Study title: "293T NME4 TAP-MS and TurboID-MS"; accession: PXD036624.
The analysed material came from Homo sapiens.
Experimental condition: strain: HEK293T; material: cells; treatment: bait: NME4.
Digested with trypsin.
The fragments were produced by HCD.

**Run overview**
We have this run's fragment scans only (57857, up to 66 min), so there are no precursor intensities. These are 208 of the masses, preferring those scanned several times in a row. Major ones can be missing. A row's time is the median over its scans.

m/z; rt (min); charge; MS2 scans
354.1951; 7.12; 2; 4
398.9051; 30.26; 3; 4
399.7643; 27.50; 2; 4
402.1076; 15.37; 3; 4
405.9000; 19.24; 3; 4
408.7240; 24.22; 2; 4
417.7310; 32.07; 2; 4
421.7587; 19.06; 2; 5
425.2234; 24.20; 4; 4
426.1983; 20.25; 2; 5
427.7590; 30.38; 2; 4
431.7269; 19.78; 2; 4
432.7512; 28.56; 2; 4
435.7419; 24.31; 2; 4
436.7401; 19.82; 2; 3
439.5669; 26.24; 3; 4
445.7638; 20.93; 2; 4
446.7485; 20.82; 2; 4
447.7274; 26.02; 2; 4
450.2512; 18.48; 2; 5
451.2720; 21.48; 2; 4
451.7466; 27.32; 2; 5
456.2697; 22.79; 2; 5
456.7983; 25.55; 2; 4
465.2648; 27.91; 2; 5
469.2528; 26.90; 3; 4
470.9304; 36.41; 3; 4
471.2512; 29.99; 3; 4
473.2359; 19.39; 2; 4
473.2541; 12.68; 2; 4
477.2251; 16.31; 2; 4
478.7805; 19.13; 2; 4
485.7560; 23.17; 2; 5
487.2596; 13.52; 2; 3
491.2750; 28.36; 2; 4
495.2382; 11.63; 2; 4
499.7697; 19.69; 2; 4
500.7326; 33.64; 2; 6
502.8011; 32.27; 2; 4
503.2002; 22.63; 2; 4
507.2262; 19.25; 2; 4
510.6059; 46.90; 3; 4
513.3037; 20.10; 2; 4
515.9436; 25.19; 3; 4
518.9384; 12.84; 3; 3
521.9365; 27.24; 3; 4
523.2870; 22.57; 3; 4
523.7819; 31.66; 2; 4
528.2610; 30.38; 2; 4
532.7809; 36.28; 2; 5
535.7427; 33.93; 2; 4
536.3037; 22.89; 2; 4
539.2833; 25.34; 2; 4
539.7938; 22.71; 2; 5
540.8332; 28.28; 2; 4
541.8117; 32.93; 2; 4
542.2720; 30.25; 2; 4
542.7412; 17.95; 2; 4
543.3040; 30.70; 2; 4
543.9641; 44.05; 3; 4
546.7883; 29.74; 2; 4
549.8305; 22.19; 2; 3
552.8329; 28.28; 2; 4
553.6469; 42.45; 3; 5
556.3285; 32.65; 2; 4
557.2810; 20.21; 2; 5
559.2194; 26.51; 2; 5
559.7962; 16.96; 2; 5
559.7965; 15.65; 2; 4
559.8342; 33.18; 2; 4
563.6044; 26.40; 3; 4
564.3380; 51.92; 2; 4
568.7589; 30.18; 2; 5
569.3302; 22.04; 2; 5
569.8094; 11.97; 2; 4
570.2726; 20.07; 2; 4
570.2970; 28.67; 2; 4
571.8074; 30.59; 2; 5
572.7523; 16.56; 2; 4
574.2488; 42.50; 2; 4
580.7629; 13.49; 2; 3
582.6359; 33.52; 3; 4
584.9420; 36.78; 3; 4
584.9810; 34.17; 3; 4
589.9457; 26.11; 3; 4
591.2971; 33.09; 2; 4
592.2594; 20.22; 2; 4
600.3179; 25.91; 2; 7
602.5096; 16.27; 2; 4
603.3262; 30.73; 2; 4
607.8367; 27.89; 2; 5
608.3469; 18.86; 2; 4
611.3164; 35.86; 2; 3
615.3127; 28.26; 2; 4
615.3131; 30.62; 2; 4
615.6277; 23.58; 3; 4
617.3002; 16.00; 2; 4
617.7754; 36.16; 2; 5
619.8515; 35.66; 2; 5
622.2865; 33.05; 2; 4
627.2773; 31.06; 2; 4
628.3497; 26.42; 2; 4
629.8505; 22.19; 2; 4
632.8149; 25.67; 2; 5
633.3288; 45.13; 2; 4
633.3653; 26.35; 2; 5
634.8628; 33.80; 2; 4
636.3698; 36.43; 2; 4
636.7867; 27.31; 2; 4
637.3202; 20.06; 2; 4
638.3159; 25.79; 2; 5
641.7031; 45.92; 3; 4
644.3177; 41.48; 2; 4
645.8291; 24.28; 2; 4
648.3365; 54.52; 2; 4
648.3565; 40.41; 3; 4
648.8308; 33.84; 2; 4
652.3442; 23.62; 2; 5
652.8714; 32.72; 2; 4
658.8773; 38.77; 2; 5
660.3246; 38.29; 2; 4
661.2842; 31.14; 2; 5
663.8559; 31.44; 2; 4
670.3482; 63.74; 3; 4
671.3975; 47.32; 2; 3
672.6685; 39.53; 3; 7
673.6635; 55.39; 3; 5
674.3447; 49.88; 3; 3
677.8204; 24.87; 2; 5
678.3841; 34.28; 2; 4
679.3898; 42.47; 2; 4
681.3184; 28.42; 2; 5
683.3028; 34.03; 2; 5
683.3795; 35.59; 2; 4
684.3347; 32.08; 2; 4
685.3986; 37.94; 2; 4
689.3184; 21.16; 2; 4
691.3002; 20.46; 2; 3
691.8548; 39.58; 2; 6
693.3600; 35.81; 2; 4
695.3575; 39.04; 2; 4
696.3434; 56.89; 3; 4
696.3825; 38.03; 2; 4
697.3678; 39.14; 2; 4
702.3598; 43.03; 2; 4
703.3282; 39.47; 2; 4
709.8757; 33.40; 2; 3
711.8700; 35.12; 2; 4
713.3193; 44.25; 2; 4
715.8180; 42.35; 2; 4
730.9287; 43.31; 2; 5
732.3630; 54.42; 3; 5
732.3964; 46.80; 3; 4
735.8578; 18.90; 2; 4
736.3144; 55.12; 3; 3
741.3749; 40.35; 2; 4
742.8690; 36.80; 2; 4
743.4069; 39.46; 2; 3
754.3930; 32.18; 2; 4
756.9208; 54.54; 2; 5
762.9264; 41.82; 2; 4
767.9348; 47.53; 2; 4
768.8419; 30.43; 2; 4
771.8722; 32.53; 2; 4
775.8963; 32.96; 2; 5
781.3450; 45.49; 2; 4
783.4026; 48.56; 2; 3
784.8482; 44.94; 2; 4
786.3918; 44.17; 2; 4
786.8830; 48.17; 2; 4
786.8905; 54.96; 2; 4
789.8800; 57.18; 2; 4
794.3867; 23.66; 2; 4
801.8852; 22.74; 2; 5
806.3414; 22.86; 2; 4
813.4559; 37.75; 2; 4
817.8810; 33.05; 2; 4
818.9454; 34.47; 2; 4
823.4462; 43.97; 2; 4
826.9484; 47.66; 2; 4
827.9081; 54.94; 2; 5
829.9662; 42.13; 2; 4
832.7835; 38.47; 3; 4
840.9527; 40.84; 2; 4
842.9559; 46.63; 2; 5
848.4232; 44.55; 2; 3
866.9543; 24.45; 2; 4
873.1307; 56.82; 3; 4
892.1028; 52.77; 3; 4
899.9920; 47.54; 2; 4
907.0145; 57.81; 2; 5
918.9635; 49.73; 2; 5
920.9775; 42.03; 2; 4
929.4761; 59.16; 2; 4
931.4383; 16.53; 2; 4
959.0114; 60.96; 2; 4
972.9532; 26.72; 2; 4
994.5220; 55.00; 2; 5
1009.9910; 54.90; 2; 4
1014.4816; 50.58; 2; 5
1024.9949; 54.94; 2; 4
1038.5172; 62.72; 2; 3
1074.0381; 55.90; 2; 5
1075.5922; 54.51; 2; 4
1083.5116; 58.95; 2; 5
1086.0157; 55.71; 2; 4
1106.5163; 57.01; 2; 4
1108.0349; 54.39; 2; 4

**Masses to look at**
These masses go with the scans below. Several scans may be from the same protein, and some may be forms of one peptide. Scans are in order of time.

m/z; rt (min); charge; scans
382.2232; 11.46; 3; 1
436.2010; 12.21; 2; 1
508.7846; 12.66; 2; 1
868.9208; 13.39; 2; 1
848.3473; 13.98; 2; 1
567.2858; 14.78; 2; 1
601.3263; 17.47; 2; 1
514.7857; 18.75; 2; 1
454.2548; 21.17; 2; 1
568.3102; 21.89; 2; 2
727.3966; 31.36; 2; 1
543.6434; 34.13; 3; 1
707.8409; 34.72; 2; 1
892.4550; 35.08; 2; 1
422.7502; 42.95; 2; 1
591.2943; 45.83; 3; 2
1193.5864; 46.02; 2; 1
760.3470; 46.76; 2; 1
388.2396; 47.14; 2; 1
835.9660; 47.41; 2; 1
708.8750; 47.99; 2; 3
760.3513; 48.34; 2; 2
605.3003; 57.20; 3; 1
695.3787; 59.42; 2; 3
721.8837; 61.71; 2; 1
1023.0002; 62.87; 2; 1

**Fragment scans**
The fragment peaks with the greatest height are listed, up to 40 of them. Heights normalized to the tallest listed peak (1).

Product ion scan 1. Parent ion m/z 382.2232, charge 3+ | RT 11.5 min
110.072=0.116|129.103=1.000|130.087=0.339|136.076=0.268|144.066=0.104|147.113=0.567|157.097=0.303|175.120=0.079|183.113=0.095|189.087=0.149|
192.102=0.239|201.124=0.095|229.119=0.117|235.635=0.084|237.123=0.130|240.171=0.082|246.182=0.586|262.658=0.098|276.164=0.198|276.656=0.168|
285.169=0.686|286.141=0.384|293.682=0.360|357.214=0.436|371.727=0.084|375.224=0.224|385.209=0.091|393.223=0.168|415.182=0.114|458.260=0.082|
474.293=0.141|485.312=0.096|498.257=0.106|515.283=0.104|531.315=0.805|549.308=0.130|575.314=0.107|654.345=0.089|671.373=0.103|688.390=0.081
Peaks accounted for:
- y1 +K, 147.113
- y2 +V, 246.182
- y3 +E, 375.224
- y4 +V, 474.293
- y5 +G, 531.315
- b2 2+ +KK, 129.103
- b4 +EE, 515.283
- b6 +VG, 671.373
- y1-NH3, 130.087
- y3-H2O, 357.214
- b2-NH3, 240.171
- b4-NH3, 498.257
- b6-NH3, 654.345
- int(VG), 157.097
- int(EV-CO), 201.124
- int(EV), 229.119
- int(EVG), 286.141
- int(EVGV), 385.209
- int(EEVG), 415.182
Best hit: KKEEVGVEVK
Match confidence: almost certain
Could also be: n/a
Protein: F-box only protein 21 (FBXO21, O94952)

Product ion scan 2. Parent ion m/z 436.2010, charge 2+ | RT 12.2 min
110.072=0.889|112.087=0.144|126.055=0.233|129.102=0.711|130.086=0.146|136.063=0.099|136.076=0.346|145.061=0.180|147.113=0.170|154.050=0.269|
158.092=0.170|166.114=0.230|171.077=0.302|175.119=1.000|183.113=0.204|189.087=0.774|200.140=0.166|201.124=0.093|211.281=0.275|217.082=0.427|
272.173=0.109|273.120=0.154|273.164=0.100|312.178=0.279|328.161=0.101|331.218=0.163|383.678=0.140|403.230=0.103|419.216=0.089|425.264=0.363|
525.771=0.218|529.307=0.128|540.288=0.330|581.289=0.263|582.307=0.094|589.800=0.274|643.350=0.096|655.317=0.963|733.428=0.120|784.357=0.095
Peaks accounted for:
- y1 +R, 175.119
- y2 +H, 312.178
- y3 +I, 425.264
- y4 +D, 540.288
- y5 +D, 655.317
- y5 2+, 328.161
- y6 +E, 784.357
- b2 +SE, 217.082
- y1-NH3, 158.092
- y6-H2O 2+, 383.678
- a2, 189.087
- H immonium, 110.072
- R-NH3 immonium, 112.087
Best hit: SEDDIHR
Match confidence: almost certain
Could also be: n/a
Protein: YTH domain-containing family protein 2 (YTHDF2, Q9Y5A9) (or a close relative)

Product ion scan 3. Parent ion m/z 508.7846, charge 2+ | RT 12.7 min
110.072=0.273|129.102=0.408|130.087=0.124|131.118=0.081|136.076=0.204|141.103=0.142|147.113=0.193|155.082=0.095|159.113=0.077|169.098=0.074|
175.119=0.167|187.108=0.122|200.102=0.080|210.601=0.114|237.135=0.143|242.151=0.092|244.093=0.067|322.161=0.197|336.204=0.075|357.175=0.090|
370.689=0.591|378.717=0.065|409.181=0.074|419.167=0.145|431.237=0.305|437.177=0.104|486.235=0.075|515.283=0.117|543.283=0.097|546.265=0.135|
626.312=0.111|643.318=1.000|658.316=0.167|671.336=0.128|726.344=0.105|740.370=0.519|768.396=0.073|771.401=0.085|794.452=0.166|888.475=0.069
Peaks accounted for:
- y1 +K, 147.113
- y8, 888.475
- b5, 543.283
- b7 +VE, 771.401
- y1-H2O, 129.102
- y1-NH3, 130.087
- a5, 515.283
Best hit: KEEVGVEVK
Match confidence: highly likely
Could also be: n/a
Protein: F-box only protein 21 (FBXO21, O94952)

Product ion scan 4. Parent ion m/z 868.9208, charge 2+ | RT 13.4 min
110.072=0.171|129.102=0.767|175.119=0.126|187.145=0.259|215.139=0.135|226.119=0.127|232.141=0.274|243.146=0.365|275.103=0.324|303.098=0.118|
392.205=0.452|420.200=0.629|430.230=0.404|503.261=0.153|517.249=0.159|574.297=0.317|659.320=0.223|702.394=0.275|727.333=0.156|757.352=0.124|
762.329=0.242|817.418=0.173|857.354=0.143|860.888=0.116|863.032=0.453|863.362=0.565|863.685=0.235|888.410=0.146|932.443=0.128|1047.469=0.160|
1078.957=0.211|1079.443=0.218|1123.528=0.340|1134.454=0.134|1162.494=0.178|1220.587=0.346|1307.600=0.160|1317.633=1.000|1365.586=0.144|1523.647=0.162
Peaks accounted for:
- y4, 430.230
- y11, 1123.528
- y12 +P, 1220.587
- y13 +P, 1317.633
- y13 2+, 659.320
- b4, 420.200
- b5 +P, 517.249
- b13, 1307.600
- y1-H2O, 129.102
- a4, 392.205
- H immonium, 110.072
Best hit: GPQHPPPPSGPEEPGEK
Match confidence: highly likely
Could also be: n/a
Protein: Protein diaphanous homolog 3 (DIAPH3, Q9NSV4)

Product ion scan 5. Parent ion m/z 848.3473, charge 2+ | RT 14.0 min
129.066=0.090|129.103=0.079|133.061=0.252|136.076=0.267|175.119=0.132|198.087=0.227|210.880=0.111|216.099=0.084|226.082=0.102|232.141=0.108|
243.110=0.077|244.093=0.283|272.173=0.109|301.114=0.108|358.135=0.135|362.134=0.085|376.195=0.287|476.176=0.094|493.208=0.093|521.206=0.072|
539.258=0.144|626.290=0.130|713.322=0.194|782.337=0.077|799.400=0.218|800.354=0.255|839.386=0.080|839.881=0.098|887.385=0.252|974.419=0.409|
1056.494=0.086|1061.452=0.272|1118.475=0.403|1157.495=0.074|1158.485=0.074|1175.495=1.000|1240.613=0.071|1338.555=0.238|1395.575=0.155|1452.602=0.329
Peaks accounted for:
- y1 +R, 175.119
- y2 +G, 232.141
- y4 +GS, 376.195
- y5 +Y, 539.258
- y6 +S, 626.290
- y7 +S, 713.322
- y8 +S, 800.354
- y9 +S, 887.385
- y10 +S, 974.419
- y11 +S, 1061.452
- y12 +G, 1118.475
- y13 +G, 1175.495
- y14 +Y, 1338.555
- y15 +G, 1395.575
- y16 +G, 1452.602
- b2 +N(+0.98)Q, 244.093
- b3 +G, 301.114
- b4 +G, 358.135
- y8-H2O, 782.337
- b2-H2O, 226.082
- a2, 216.099
- int(QGG), 243.110
- Y immonium, 136.076
Best hit: N(+0.98)QGGYGGSSSSSSYGSGR
Match confidence: highly likely
Could also be: NQ(+0.98)GGYGGSSSSSSYGSGR [less likely]
Protein: Heterogeneous nuclear ribonucleoprotein A1 (HNRNPA1, P09651) (or a close relative)

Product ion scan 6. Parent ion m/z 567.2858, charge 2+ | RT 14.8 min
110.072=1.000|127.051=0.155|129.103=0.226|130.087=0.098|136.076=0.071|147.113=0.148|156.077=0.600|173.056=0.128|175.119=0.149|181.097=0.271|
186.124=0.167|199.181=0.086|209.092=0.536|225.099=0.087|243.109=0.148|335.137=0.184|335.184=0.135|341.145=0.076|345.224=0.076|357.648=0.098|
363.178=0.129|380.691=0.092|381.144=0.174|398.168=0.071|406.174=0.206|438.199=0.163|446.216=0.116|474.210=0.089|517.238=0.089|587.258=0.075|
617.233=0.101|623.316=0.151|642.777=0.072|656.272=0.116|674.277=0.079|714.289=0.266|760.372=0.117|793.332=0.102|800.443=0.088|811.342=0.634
Peaks accounted for: none made
Best hit: unknown

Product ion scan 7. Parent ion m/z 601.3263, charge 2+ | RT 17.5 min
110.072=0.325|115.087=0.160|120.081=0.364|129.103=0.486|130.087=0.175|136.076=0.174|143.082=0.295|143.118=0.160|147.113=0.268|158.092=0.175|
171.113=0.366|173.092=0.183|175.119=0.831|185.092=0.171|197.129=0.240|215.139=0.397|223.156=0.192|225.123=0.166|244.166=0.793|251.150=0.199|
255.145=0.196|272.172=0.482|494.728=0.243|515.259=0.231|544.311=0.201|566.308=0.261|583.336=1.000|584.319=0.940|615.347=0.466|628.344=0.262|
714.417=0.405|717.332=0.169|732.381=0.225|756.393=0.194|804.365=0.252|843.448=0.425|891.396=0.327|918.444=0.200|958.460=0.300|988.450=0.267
Peaks accounted for:
- y1 +K, 147.113
- y2 +P, 244.166
- y5 +SNV, 544.311
- y6 +A, 615.347
- y7 +V, 714.417
- b2 +LG, 171.113
- y1-H2O, 129.103
- y1-NH3, 130.087
- a2, 143.118
Best hit: LGSTEVASNVPK
Match confidence: almost certain
Could also be: n/a
Protein: YTH domain-containing family protein 2 (YTHDF2, Q9Y5A9)

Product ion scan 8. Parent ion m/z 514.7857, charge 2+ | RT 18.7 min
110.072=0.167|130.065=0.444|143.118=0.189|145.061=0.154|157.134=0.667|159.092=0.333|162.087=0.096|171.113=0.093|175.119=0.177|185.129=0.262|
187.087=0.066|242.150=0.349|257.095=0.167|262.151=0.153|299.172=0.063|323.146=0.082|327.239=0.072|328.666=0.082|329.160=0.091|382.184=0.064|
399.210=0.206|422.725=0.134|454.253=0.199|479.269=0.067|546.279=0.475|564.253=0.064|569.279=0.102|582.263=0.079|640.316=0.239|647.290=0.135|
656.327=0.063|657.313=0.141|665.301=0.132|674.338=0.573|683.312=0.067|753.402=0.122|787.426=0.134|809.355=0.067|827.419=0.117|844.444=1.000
Peaks accounted for:
- y1 +R, 175.119
- y2 +S, 262.151
- y3 +H, 399.210
- y4 +F, 546.279
- y5 +Q, 674.338
- y6 +L, 787.426
- y7 +G, 844.444
- y7 2+, 422.725
- y8 2+ +L, 479.269
- b2 +AL, 185.129
- b3 +G, 242.150
- y3-NH3, 382.184
- y5-H2O, 656.327
- y5-NH3, 657.313
- y5-H2O 2+, 328.666
- y5-NH3 2+, 329.160
- y7-NH3, 827.419
- a2, 157.134
- int(LG-CO), 143.118
- int(LG), 171.113
- int(GLQ), 299.172
- H immonium, 110.072
Best hit: ALGLQFHSR
Match confidence: almost certain
Could also be: n/a
Protein: Mitochondrial import inner membrane translocase subunit TIM44 (TIMM44, O43615)

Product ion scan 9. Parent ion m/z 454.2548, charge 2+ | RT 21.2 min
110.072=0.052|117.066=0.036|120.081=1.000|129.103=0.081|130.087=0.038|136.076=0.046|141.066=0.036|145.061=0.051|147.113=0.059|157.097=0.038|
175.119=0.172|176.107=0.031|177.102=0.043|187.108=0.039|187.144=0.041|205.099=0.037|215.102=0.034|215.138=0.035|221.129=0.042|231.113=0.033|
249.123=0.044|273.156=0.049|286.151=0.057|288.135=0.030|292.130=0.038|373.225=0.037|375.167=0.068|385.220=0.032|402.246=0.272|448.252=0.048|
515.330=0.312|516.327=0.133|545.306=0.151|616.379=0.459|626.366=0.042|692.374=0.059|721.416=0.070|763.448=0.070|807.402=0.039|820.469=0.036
Peaks accounted for:
- y1 +R, 175.119
- y3 +VQ, 402.246
- y4 +I, 515.330
- y5 +T, 616.379
- y6 +F, 763.448
- y7 +G, 820.469
- b2 +SG, 145.061
- b3 +F, 292.130
- y2-NH3, 286.151
- y3-NH3, 385.220
- y6-H2O 2+, 373.225
- b4-H2O, 375.167
- a2, 117.066
- int(GF-CO), 177.102
- int(TI-CO), 187.144
- int(GF), 205.099
- int(TI), 215.138
- int(FT-CO), 221.129
- int(FT-H2O), 231.113
- int(FT), 249.123
- F immonium, 120.081
Best hit: SGFTIVQR
Match confidence: almost certain
Could also be: n/a
Protein: Nucleoside diphosphate kinase homolog 5 (NME5, P56597)

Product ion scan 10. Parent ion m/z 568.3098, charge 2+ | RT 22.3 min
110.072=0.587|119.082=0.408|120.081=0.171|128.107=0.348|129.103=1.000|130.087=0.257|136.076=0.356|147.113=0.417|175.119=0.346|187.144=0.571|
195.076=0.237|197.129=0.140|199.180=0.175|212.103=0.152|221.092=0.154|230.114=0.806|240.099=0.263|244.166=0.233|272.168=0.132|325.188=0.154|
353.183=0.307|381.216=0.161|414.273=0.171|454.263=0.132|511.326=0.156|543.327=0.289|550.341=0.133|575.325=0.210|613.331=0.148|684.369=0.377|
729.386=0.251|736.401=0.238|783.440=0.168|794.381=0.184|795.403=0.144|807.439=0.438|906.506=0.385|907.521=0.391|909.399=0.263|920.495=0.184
Peaks accounted for:
- y1 +K, 147.113
- y3 +SF, 381.216
- y7, 736.401
- y8 +A, 807.439
- y9 +V, 906.506
- b2 +TQ, 230.114
- y1-H2O, 129.103
- y1-NH3, 130.087
- b2-H2O, 212.103
- F immonium, 120.081
Best hit: TQVAGGQLSFK
Match confidence: highly likely
Could also be: n/a
Protein: Ran GTPase-activating protein 1 (RANGAP1, P46060)

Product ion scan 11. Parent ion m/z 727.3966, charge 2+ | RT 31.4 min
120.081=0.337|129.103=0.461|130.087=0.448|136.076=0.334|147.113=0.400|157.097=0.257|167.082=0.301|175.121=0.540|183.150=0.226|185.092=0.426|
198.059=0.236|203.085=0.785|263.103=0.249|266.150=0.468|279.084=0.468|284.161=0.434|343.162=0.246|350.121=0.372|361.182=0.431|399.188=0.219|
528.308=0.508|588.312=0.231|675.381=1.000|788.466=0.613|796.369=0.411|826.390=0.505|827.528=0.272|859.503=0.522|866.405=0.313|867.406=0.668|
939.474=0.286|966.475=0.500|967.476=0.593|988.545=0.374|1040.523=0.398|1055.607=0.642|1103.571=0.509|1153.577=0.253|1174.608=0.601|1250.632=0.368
Peaks accounted for:
- y1 +K, 147.113
- y9, 1055.607
- y9 2+, 528.308
- b4, 399.188
- y1-H2O, 129.103
- y1-NH3, 130.087
- a3, 284.161
Best hit: (-17.03)-QSLSPMSQRPVLK
Match confidence: about even
Could also be: n/a
Protein: Protein diaphanous homolog 3 (DIAPH3, Q9NSV4), if the peptide is right

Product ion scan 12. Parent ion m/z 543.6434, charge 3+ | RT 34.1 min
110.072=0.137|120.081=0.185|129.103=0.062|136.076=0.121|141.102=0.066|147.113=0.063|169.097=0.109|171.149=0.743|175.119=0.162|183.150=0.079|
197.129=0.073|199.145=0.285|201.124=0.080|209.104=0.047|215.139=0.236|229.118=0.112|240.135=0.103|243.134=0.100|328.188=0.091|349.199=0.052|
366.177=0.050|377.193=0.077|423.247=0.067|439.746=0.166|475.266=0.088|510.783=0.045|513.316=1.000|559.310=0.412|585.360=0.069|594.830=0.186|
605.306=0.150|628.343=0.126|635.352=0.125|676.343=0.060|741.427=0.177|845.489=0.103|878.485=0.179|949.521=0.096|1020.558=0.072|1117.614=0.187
Peaks accounted for:
- y1 +R, 175.119
- y4 +PQL, 513.316
- y5 +D, 628.343
- y6 +L, 741.427
- y7 +H, 878.485
- y7 2+, 439.746
- y8 +A, 949.521
- y8 2+, 475.266
- y9 +A, 1020.558
- y9 2+, 510.783
- y10 +P, 1117.614
- y10 2+, 559.310
- y11 2+ +A, 594.830
- b2 +VV, 199.145
- b3 +E, 328.188
- a2, 171.149
- int(AP-CO), 141.102
- int(AP), 169.097
- int(VE-CO), 201.124
- int(AH), 209.104
- int(EI-CO), 215.139
- int(VE), 229.118
- int(APA), 240.135
- int(EI), 243.134
- int(HLD), 366.177
- int(PAAH), 377.193
- int(PAAHLD), 605.306
- H immonium, 110.072
Best hit: VVEIAPAAHLDPQLR
Match confidence: almost certain
Could also be: n/a
Protein: Pyruvate carboxylase, mitochondrial (PC, P11498)

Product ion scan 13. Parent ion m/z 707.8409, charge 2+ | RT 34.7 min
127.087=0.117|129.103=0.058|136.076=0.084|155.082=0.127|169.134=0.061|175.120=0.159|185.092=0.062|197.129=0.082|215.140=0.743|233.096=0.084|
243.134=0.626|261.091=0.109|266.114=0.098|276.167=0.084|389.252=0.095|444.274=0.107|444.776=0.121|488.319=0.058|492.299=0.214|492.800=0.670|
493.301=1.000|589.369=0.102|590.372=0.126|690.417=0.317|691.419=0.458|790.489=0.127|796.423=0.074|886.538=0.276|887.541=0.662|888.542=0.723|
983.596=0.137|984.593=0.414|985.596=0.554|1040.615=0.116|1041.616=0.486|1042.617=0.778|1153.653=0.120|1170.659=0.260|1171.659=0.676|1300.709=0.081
Peaks accounted for:
- y7, 796.423
- b2 +EM, 261.091
- y1-H2O, 129.103
- a2, 233.096
- Y immonium, 136.076
Best hit: EMVMQYINTASK
Match confidence: about even
Could also be: n/a
Protein: Protein diaphanous homolog 3 (DIAPH3, Q9NSV4), if the peptide is right
Apparently also in the isolation window: LEEGPPVTTVLTR [z=2] - y1 175.120, b2 243.134, y2 276.167, y3 389.252, y4 488.319, y5 589.369, y6 690.417, y8 886.538, y10 1040.615

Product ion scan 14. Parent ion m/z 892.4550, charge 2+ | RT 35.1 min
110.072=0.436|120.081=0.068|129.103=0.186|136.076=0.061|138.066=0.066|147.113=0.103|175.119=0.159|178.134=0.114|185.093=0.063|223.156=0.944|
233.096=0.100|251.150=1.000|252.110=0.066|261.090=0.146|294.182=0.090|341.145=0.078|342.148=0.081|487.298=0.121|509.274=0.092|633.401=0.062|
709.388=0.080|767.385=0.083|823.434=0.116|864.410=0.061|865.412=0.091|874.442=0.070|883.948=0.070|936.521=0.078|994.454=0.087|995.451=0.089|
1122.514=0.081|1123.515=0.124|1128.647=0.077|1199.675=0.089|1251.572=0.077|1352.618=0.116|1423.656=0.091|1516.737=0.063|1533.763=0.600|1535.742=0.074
Peaks accounted for:
- y1 +K, 147.113
- y2 +F, 294.182
- y4 +SQ, 509.274
- y6 +SL, 709.388
- y7 +N, 823.434
- y8 +L, 936.521
- y13, 1533.763
- y13 2+, 767.385
- b2 +HL, 251.150
- y1-H2O, 129.103
- y13-NH3, 1516.737
- a2, 223.156
- precursor-NH3 2+, 883.948
- int(PDQ), 341.145
- H immonium, 110.072
- F immonium, 120.081
Best hit: HLPDQEQLNSLSQFK
Match confidence: almost certain
Could also be: n/a
Protein: Protein diaphanous homolog 3 (DIAPH3, Q9NSV4)

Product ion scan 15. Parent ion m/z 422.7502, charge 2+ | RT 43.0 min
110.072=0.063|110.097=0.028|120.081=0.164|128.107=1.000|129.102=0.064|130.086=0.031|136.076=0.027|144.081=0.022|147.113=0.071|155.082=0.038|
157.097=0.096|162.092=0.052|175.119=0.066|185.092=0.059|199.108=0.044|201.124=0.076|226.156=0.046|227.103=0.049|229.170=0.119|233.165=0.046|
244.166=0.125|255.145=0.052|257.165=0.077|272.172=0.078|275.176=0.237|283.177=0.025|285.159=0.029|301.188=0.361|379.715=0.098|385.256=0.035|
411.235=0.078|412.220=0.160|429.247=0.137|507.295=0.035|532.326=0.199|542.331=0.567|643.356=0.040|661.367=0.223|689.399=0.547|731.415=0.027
Peaks accounted for:
- y1 +K, 147.113
- y2 +P, 244.166
- y3 +G, 301.188
- y4 +Q, 429.247
- y5 +L, 542.331
- y6 +F, 689.399
- y1-H2O, 129.102
- y1-NH3, 130.086
- y2-H2O, 226.156
- y3-H2O, 283.177
- y4-H2O, 411.235
- y4-NH3, 412.220
- b2-H2O, 285.159
- a1, 128.107
- a2, 275.176
- int(GP), 155.082
- F immonium, 120.081
Best hit: (+42.01)-LFLQGPK
Match confidence: highly likely
Could also be: n/a
Protein: Pyruvate carboxylase, mitochondrial (PC, P11498)

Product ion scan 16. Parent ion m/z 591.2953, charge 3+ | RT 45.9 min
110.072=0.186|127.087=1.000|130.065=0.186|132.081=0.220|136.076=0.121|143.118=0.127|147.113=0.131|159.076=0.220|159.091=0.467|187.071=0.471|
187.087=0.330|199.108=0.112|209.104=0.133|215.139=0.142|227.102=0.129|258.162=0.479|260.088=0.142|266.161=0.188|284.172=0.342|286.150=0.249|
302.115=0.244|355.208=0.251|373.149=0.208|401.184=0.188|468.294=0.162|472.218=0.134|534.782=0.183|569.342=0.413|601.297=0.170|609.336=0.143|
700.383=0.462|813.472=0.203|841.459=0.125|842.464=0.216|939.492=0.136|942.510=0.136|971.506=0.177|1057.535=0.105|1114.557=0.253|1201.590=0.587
Peaks accounted for:
- y1 +K, 147.113
- y2 +H, 284.172
- y3 +A, 355.208
- y4 +L, 468.294
- y5 +T, 569.342
- y6 +M, 700.383
- y7 +L, 813.472
- y8 +E, 942.510
- y9 +D, 1057.535
- y10 +G, 1114.557
- y11 +S, 1201.590
- y11 2+, 601.297
- b3 +VWD, 401.184
- b4 +A, 472.218
- y2-H2O, 266.161
- a2, 258.162
- int(DA-CO), 159.076
- int(DA), 187.071
- int(AH), 209.104
- int(TL), 215.139
- int(SGD), 260.088
- int(WD), 302.115
- int(WDA), 373.149
- H immonium, 110.072
- W immonium, 159.091
Best hit: VWDAVSGDELMTLAHK
Match confidence: almost certain
Could also be: n/a
Protein: Serine-threonine kinase receptor-associated protein (STRAP, Q9Y3F4)

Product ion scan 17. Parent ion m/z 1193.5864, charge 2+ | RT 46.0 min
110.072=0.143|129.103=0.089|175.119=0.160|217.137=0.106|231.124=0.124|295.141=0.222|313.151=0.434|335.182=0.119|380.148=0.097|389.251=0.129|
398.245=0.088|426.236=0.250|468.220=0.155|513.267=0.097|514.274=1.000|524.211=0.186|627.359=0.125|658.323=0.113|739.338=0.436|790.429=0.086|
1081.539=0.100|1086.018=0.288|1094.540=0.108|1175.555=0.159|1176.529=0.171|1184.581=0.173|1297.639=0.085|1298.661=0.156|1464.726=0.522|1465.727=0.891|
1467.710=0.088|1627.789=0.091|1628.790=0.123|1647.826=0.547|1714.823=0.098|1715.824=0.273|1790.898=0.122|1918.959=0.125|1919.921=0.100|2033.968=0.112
Peaks accounted for:
- y1 +R, 175.119
- y3 +TI, 389.251
- y9, 1094.540
- y14, 1647.826
- y18, 2033.968
- y19 2+ +H, 1086.018
- b4, 468.220
- b7 +GVD, 739.338
- b3-H2O, 335.182
- precursor-H2O 2+, 1184.581
- H immonium, 110.072
Best hit: SKHN(+0.98)GVDPEEVVEQYGIDTIR
Match confidence: highly likely
Could also be: n/a
Protein: Leucine--tRNA ligase, mitochondrial (LARS2, Q15031)

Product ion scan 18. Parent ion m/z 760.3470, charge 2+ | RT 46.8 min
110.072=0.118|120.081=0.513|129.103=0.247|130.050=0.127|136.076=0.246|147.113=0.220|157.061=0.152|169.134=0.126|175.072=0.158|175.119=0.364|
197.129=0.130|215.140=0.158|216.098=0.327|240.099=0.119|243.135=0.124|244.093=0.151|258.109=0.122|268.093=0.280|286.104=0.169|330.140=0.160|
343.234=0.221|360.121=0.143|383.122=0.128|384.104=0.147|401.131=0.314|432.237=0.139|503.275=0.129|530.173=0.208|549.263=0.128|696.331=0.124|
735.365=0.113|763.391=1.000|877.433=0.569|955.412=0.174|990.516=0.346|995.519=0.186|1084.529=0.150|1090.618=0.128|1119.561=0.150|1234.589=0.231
Peaks accounted for:
- y1 +R, 175.119
- y3 +AW, 432.237
- y4 +A, 503.275
- y6 +PY, 763.391
- y7 +N, 877.433
- y8 +L, 990.516
- y9 +E, 1119.561
- y10 +D, 1234.589
- b2 +(+42.01)-DQ, 286.104
- b3 +D, 401.131
- b4 +E, 530.173
- b2-H2O, 268.093
- b3-H2O, 383.122
- b3-NH3, 384.104
- a1, 130.050
- a2, 258.109
- int(EL-CO), 215.140
- int(QD-CO), 216.098
- int(EL), 243.135
- int(QD), 244.093
- Y immonium, 136.076
Best hit: (+42.01)-DQDELNPYAAWR
Match confidence: more likely than not
Could also be: n/a
Protein: Mitochondrial import inner membrane translocase subunit TIM44 (TIMM44, O43615), if the peptide is right

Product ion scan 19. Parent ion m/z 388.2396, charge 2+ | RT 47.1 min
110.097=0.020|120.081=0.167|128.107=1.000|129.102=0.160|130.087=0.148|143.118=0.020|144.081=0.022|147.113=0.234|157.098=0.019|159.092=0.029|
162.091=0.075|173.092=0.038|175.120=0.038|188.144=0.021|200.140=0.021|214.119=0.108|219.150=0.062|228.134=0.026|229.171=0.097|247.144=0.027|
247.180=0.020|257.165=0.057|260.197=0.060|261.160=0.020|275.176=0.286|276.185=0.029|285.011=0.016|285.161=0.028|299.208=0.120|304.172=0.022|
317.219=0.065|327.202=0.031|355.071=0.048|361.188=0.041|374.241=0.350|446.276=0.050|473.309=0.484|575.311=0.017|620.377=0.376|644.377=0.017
Peaks accounted for:
- y1 +K, 147.113
- y2 +I, 260.197
- y3 +G, 317.219
- y4 +G, 374.241
- y5 +V, 473.309
- y6 +F, 620.377
- y1-H2O, 129.102
- y1-NH3, 130.087
- y3-H2O, 299.208
- b2-H2O, 285.161
- a1, 128.107
- a2, 275.176
- int(VG), 157.098
- int(VGG), 214.119
- int(FV-CO), 219.150
- int(GGI), 228.134
- int(FV), 247.144
- int(VGGI), 327.202
- int(FVGG), 361.188
- F immonium, 120.081
Best hit: (+42.01)-IFVGGIK
Match confidence: about even
Could also be: (+42.01)-LFVGGIK [less likely]; (+42.01)-LFVGGLK [less likely]
Protein: Heterogeneous nuclear ribonucleoprotein A1 (HNRNPA1, P09651) (or a close relative)

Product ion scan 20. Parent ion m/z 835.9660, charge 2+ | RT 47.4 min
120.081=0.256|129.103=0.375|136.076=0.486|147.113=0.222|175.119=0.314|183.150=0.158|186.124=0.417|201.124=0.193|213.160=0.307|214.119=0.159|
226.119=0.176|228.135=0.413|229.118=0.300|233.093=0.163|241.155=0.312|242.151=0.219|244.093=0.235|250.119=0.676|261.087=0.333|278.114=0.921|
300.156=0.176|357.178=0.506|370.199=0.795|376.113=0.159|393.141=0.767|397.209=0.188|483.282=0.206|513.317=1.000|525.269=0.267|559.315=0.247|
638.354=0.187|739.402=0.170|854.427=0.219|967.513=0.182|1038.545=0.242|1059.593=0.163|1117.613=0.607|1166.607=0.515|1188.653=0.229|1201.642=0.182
Peaks accounted for:
- y1 +R, 175.119
- y4 +PQL, 513.317
- y10, 1117.613
- y10 2+, 559.315
- y11 +A, 1188.653
- b2 +(+42.01)-VV, 241.155
- b3 +E, 370.199
- b4 +I, 483.282
- a2, 213.160
Best hit: (+42.01)-VVEIAPAAHLDPQLR
Match confidence: less likely
Could also be: n/a
Protein: Pyruvate carboxylase, mitochondrial (PC, P11498), if the peptide is right

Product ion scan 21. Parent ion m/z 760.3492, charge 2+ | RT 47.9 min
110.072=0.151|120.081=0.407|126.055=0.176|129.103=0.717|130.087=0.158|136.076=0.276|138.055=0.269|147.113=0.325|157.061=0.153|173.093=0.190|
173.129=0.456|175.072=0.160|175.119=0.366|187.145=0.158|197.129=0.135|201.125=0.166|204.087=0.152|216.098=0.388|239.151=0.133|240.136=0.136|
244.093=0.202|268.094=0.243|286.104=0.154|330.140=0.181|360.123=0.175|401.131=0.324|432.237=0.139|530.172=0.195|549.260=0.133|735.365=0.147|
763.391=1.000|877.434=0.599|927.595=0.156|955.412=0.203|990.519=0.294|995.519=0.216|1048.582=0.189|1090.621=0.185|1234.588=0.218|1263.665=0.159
Peaks accounted for:
- y1 +R, 175.119
- y3 +AW, 432.237
- y6 +PYA, 763.391
- y7 +N, 877.434
- y8 +L, 990.519
- y10 +DE, 1234.588
- b2 +(+42.01)-DQ, 286.104
- b3 +D, 401.131
- b4 +E, 530.172
- b2-H2O, 268.094
- Y immonium, 136.076
Best hit: (+42.01)-DQDELNPYAAWR
Match confidence: more likely than not
Could also be: n/a
Protein: Mitochondrial import inner membrane translocase subunit TIM44 (TIMM44, O43615), if the peptide is right

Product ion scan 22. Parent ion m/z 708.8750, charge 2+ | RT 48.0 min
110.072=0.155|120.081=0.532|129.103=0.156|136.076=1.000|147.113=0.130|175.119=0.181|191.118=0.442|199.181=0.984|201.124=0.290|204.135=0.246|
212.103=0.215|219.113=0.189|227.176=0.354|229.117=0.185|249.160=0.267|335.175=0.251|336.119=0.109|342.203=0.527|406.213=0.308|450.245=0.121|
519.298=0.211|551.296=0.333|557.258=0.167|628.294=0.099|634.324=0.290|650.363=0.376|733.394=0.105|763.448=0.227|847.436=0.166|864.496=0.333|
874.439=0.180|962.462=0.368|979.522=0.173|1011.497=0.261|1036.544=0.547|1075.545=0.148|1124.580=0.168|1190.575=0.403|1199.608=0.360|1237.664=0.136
Peaks accounted for:
- y1 +K, 147.113
- y2 +G, 204.135
- y3 +M, 335.175
- y4 +A, 406.213
- y5 +L, 519.298
- y6 +D, 634.324
- y7 +V, 733.394
- y8 +N, 847.436
- y9 +D, 962.462
- y10 +I, 1075.545
- y11 +D, 1190.575
- b2 +IL, 227.176
- b3 +D, 342.203
- y1-H2O, 129.103
- a2, 199.181
Best hit: ILDIDNVDLAMGK
Match confidence: almost certain
Could also be: n/a
Protein: Mitochondrial import inner membrane translocase subunit TIM44 (TIMM44, O43615)
Apparently also in the isolation window: AFYGDTLVTGFAR [z=2] - y1 175.119, b2 219.113, y4 450.245, y5 551.296, y6 650.363, y7 763.448, y8 864.496, y9 979.522, y10 1036.544, y11 1199.608

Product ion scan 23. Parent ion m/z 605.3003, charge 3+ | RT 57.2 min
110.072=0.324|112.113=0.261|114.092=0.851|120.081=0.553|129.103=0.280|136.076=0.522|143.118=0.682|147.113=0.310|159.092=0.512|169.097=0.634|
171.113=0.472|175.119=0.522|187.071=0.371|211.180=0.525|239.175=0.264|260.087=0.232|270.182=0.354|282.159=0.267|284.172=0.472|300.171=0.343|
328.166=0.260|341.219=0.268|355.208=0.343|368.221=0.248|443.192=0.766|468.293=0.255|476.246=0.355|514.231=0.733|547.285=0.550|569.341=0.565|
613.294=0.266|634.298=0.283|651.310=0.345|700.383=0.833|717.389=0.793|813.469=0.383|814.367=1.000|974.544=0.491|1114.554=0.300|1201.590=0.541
Relative to scan 16, this peptide measures about 42.01 Da heavier. The peaks in common include scan 16's y2, y3, y4, y5, y6, y7, y10 and y11. Shifted by that mass: scan 16's b3 to 443.192, b4 to 514.231.
Peaks accounted for:
- y1 +K, 147.113
- y2 +H, 284.172
- y3 +A, 355.208
- y4 +L, 468.293
- y5 +T, 569.341
- y6 +M, 700.383
- y7 +L, 813.469
- y10 +GDE, 1114.554
- y11 +S, 1201.590
- b2 +(+42.01)-VW, 328.166
- b3 +D, 443.192
- b4 +A, 514.231
- b5 +V, 613.294
- y1-H2O, 129.103
- a1, 114.092
- a2, 300.171
- int(AV-CO), 143.118
- int(AV), 171.113
- int(DA), 187.071
- int(SGD), 260.087
- H immonium, 110.072
- W immonium, 159.092
Best hit: (+42.01)-VWDAVSGDELMTLAHK
Match confidence: highly likely
Could also be: n/a
Protein: Serine-threonine kinase receptor-associated protein (STRAP, Q9Y3F4)

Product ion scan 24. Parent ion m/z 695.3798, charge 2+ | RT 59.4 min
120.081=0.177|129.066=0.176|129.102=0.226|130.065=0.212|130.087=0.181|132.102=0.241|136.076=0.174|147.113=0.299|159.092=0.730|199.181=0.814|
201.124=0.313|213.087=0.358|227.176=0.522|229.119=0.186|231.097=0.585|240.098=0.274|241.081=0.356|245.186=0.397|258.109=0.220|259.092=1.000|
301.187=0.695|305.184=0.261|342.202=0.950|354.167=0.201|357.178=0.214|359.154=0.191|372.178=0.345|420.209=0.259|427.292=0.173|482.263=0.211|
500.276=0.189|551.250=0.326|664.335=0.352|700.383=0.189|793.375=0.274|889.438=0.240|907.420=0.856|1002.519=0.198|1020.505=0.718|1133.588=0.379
Peaks accounted for:
- y1 +L, 132.102
- y2 +I, 245.186
- b2 +LL, 227.176
- b3 +D, 342.202
- b7, 700.383
- a2, 199.181
- int(TEQ), 359.154
Best hit: LLDISASSTEQIL
Match confidence: highly likely
Could also be: n/a
Protein: Mitochondrial import inner membrane translocase subunit TIM44 (TIMM44, O43615)

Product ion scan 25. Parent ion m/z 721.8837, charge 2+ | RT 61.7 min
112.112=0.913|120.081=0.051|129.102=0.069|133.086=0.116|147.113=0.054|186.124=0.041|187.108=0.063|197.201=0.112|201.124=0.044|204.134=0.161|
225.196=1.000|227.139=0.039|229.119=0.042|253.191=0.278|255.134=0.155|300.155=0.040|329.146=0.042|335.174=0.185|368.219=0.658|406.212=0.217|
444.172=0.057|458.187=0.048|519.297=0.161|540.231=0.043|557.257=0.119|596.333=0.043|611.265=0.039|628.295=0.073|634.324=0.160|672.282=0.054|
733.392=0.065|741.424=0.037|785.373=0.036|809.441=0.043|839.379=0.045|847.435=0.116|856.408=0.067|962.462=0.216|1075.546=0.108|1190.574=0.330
Compared with scan 22, the neutral mass is about 26.02 Da heavier. The peaks in common include scan 22's y4, y5, y6, y7, y8, y9, y10 and y11. Moved by the same mass: that scan's b2 to 253.191, b3 to 368.219.
Peaks accounted for:
- y1 +K, 147.113
- y2 +G, 204.134
- y3 +M, 335.174
- y4 +A, 406.212
- y5 +L, 519.297
- y6 +D, 634.324
- y7 +V, 733.392
- y8 +N, 847.435
- y9 +D, 962.462
- y10 +I, 1075.546
- y11 +D, 1190.574
- b2 +(+26.02)-IL, 253.191
- b3 +D, 368.219
- b5 +ID, 596.333
- b7 +NV, 809.441
- y1-H2O, 129.102
- y2-H2O, 186.124
- y2-NH3, 187.108
- a1, 112.112
- a2, 225.196
- int(LD-CO), 201.124
- int(LD), 229.119
- int(DLA), 300.155
- int(DNV), 329.146
- int(DNVD), 444.172
- int(DIDN), 458.187
Best hit: (+26.02)-ILDIDNVDLAMGK
Match confidence: highly likely
Could also be: n/a
Protein: Mitochondrial import inner membrane translocase subunit TIM44 (TIMM44, O43615)

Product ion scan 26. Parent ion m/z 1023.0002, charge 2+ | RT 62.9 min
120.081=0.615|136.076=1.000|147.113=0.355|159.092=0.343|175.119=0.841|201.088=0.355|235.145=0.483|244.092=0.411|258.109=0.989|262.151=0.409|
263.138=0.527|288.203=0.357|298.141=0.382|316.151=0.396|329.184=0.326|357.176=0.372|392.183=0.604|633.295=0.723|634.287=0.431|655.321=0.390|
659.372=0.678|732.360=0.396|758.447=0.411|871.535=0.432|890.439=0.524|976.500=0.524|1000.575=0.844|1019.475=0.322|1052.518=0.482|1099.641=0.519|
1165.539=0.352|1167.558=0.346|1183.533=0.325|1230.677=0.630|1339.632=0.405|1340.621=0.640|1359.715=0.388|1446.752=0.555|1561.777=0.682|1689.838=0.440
Peaks accounted for: none made
Best hit: no confident match
Some peaks fit a peptide that may have been co-isolated: ADAVQDSEMVELVELEIR [z=2] - y1 175.119, b3 258.109, y2 288.203, b4 357.176, y5 659.372, y9 1099.641, y10 1230.677, y11 1359.715, y12 1446.752, y13 1561.777, y14 1689.838

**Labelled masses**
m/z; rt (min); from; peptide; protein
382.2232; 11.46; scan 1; KKEEVGVEVK; FBXO21
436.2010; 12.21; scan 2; SEDDIHR; YTHDF2 (or a close relative)
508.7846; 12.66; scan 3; KEEVGVEVK; FBXO21
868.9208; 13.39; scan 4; GPQHPPPPSGPEEPGEK; DIAPH3
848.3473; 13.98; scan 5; N(+0.98)QGGYGGSSSSSSYGSGR (site uncertain); HNRNPA1 (or a close relative)
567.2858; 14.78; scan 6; no label; -
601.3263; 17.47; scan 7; LGSTEVASNVPK; YTHDF2
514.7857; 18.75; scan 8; ALGLQFHSR; TIMM44
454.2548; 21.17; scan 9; SGFTIVQR; NME5
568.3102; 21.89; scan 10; TQVAGGQLSFK; RANGAP1
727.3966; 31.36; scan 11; (-17.03)-QSLSPMSQRPVLK (uncertain); DIAPH3, if the peptide is right
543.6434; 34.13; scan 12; VVEIAPAAHLDPQLR; PC
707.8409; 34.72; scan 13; EMVMQYINTASK (uncertain); DIAPH3, if the peptide is right
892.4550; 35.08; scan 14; HLPDQEQLNSLSQFK; DIAPH3
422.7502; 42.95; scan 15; (+42.01)-LFLQGPK; PC
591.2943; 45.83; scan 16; VWDAVSGDELMTLAHK; STRAP
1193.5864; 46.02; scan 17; SKHN(+0.98)GVDPEEVVEQYGIDTIR; LARS2
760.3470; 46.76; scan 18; (+42.01)-DQDELNPYAAWR (uncertain); TIMM44, if the peptide is right
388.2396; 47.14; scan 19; (+42.01)-IFVGGIK (I or L uncertain); HNRNPA1 (or a close relative)
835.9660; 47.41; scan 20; (+42.01)-VVEIAPAAHLDPQLR (only a guess); PC, if the peptide is right
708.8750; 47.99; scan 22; ILDIDNVDLAMGK; TIMM44
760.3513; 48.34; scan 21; (+42.01)-DQDELNPYAAWR (uncertain); TIMM44, if the peptide is right
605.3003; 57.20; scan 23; (+42.01)-VWDAVSGDELMTLAHK; STRAP
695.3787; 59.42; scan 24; LLDISASSTEQIL; TIMM44
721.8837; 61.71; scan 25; (+26.02)-ILDIDNVDLAMGK; TIMM44
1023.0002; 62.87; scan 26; no label; -

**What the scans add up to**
- Scans 1 and 3: 2 peptides of F-box only protein 21 (FBXO21, O94952). These scans cover residues 482-491 of its 628 residues.
- Scans 2 and 7: 2 peptides of YTH domain-containing family protein 2 (YTHDF2, Q9Y5A9). These scans cover residues 194-205 and 419-425 of its 579 residues. 1 of the peptides could also come from a close relative.
- Scans 4 and 14: 2 peptides of Protein diaphanous homolog 3 (DIAPH3, Q9NSV4). These scans cover residues 40-56 and 760-774 of its 1193 residues. Scans 11 and 13 may belong here too.
- Scans 5 and 19: 2 peptides of Heterogeneous nuclear ribonucleoprotein A1 (HNRNPA1, P09651). These scans cover residues 107-113 and 353-370 of its 372 residues. Each could also come from a close relative.
- Scans 8, 22, 24 and 25: 3 peptides of Mitochondrial import inner membrane translocase subunit TIM44 (TIMM44, O43615). These scans cover residues 360-381 and 440-452 of its 452 residues. Scans 18 and 21 may belong here too.
- Scans 12 and 15: 2 peptides of Pyruvate carboxylase, mitochondrial (PC, P11498). These scans cover residues 274-288 and 1037-1043 of its 1178 residues. Scan 20 may belong here too.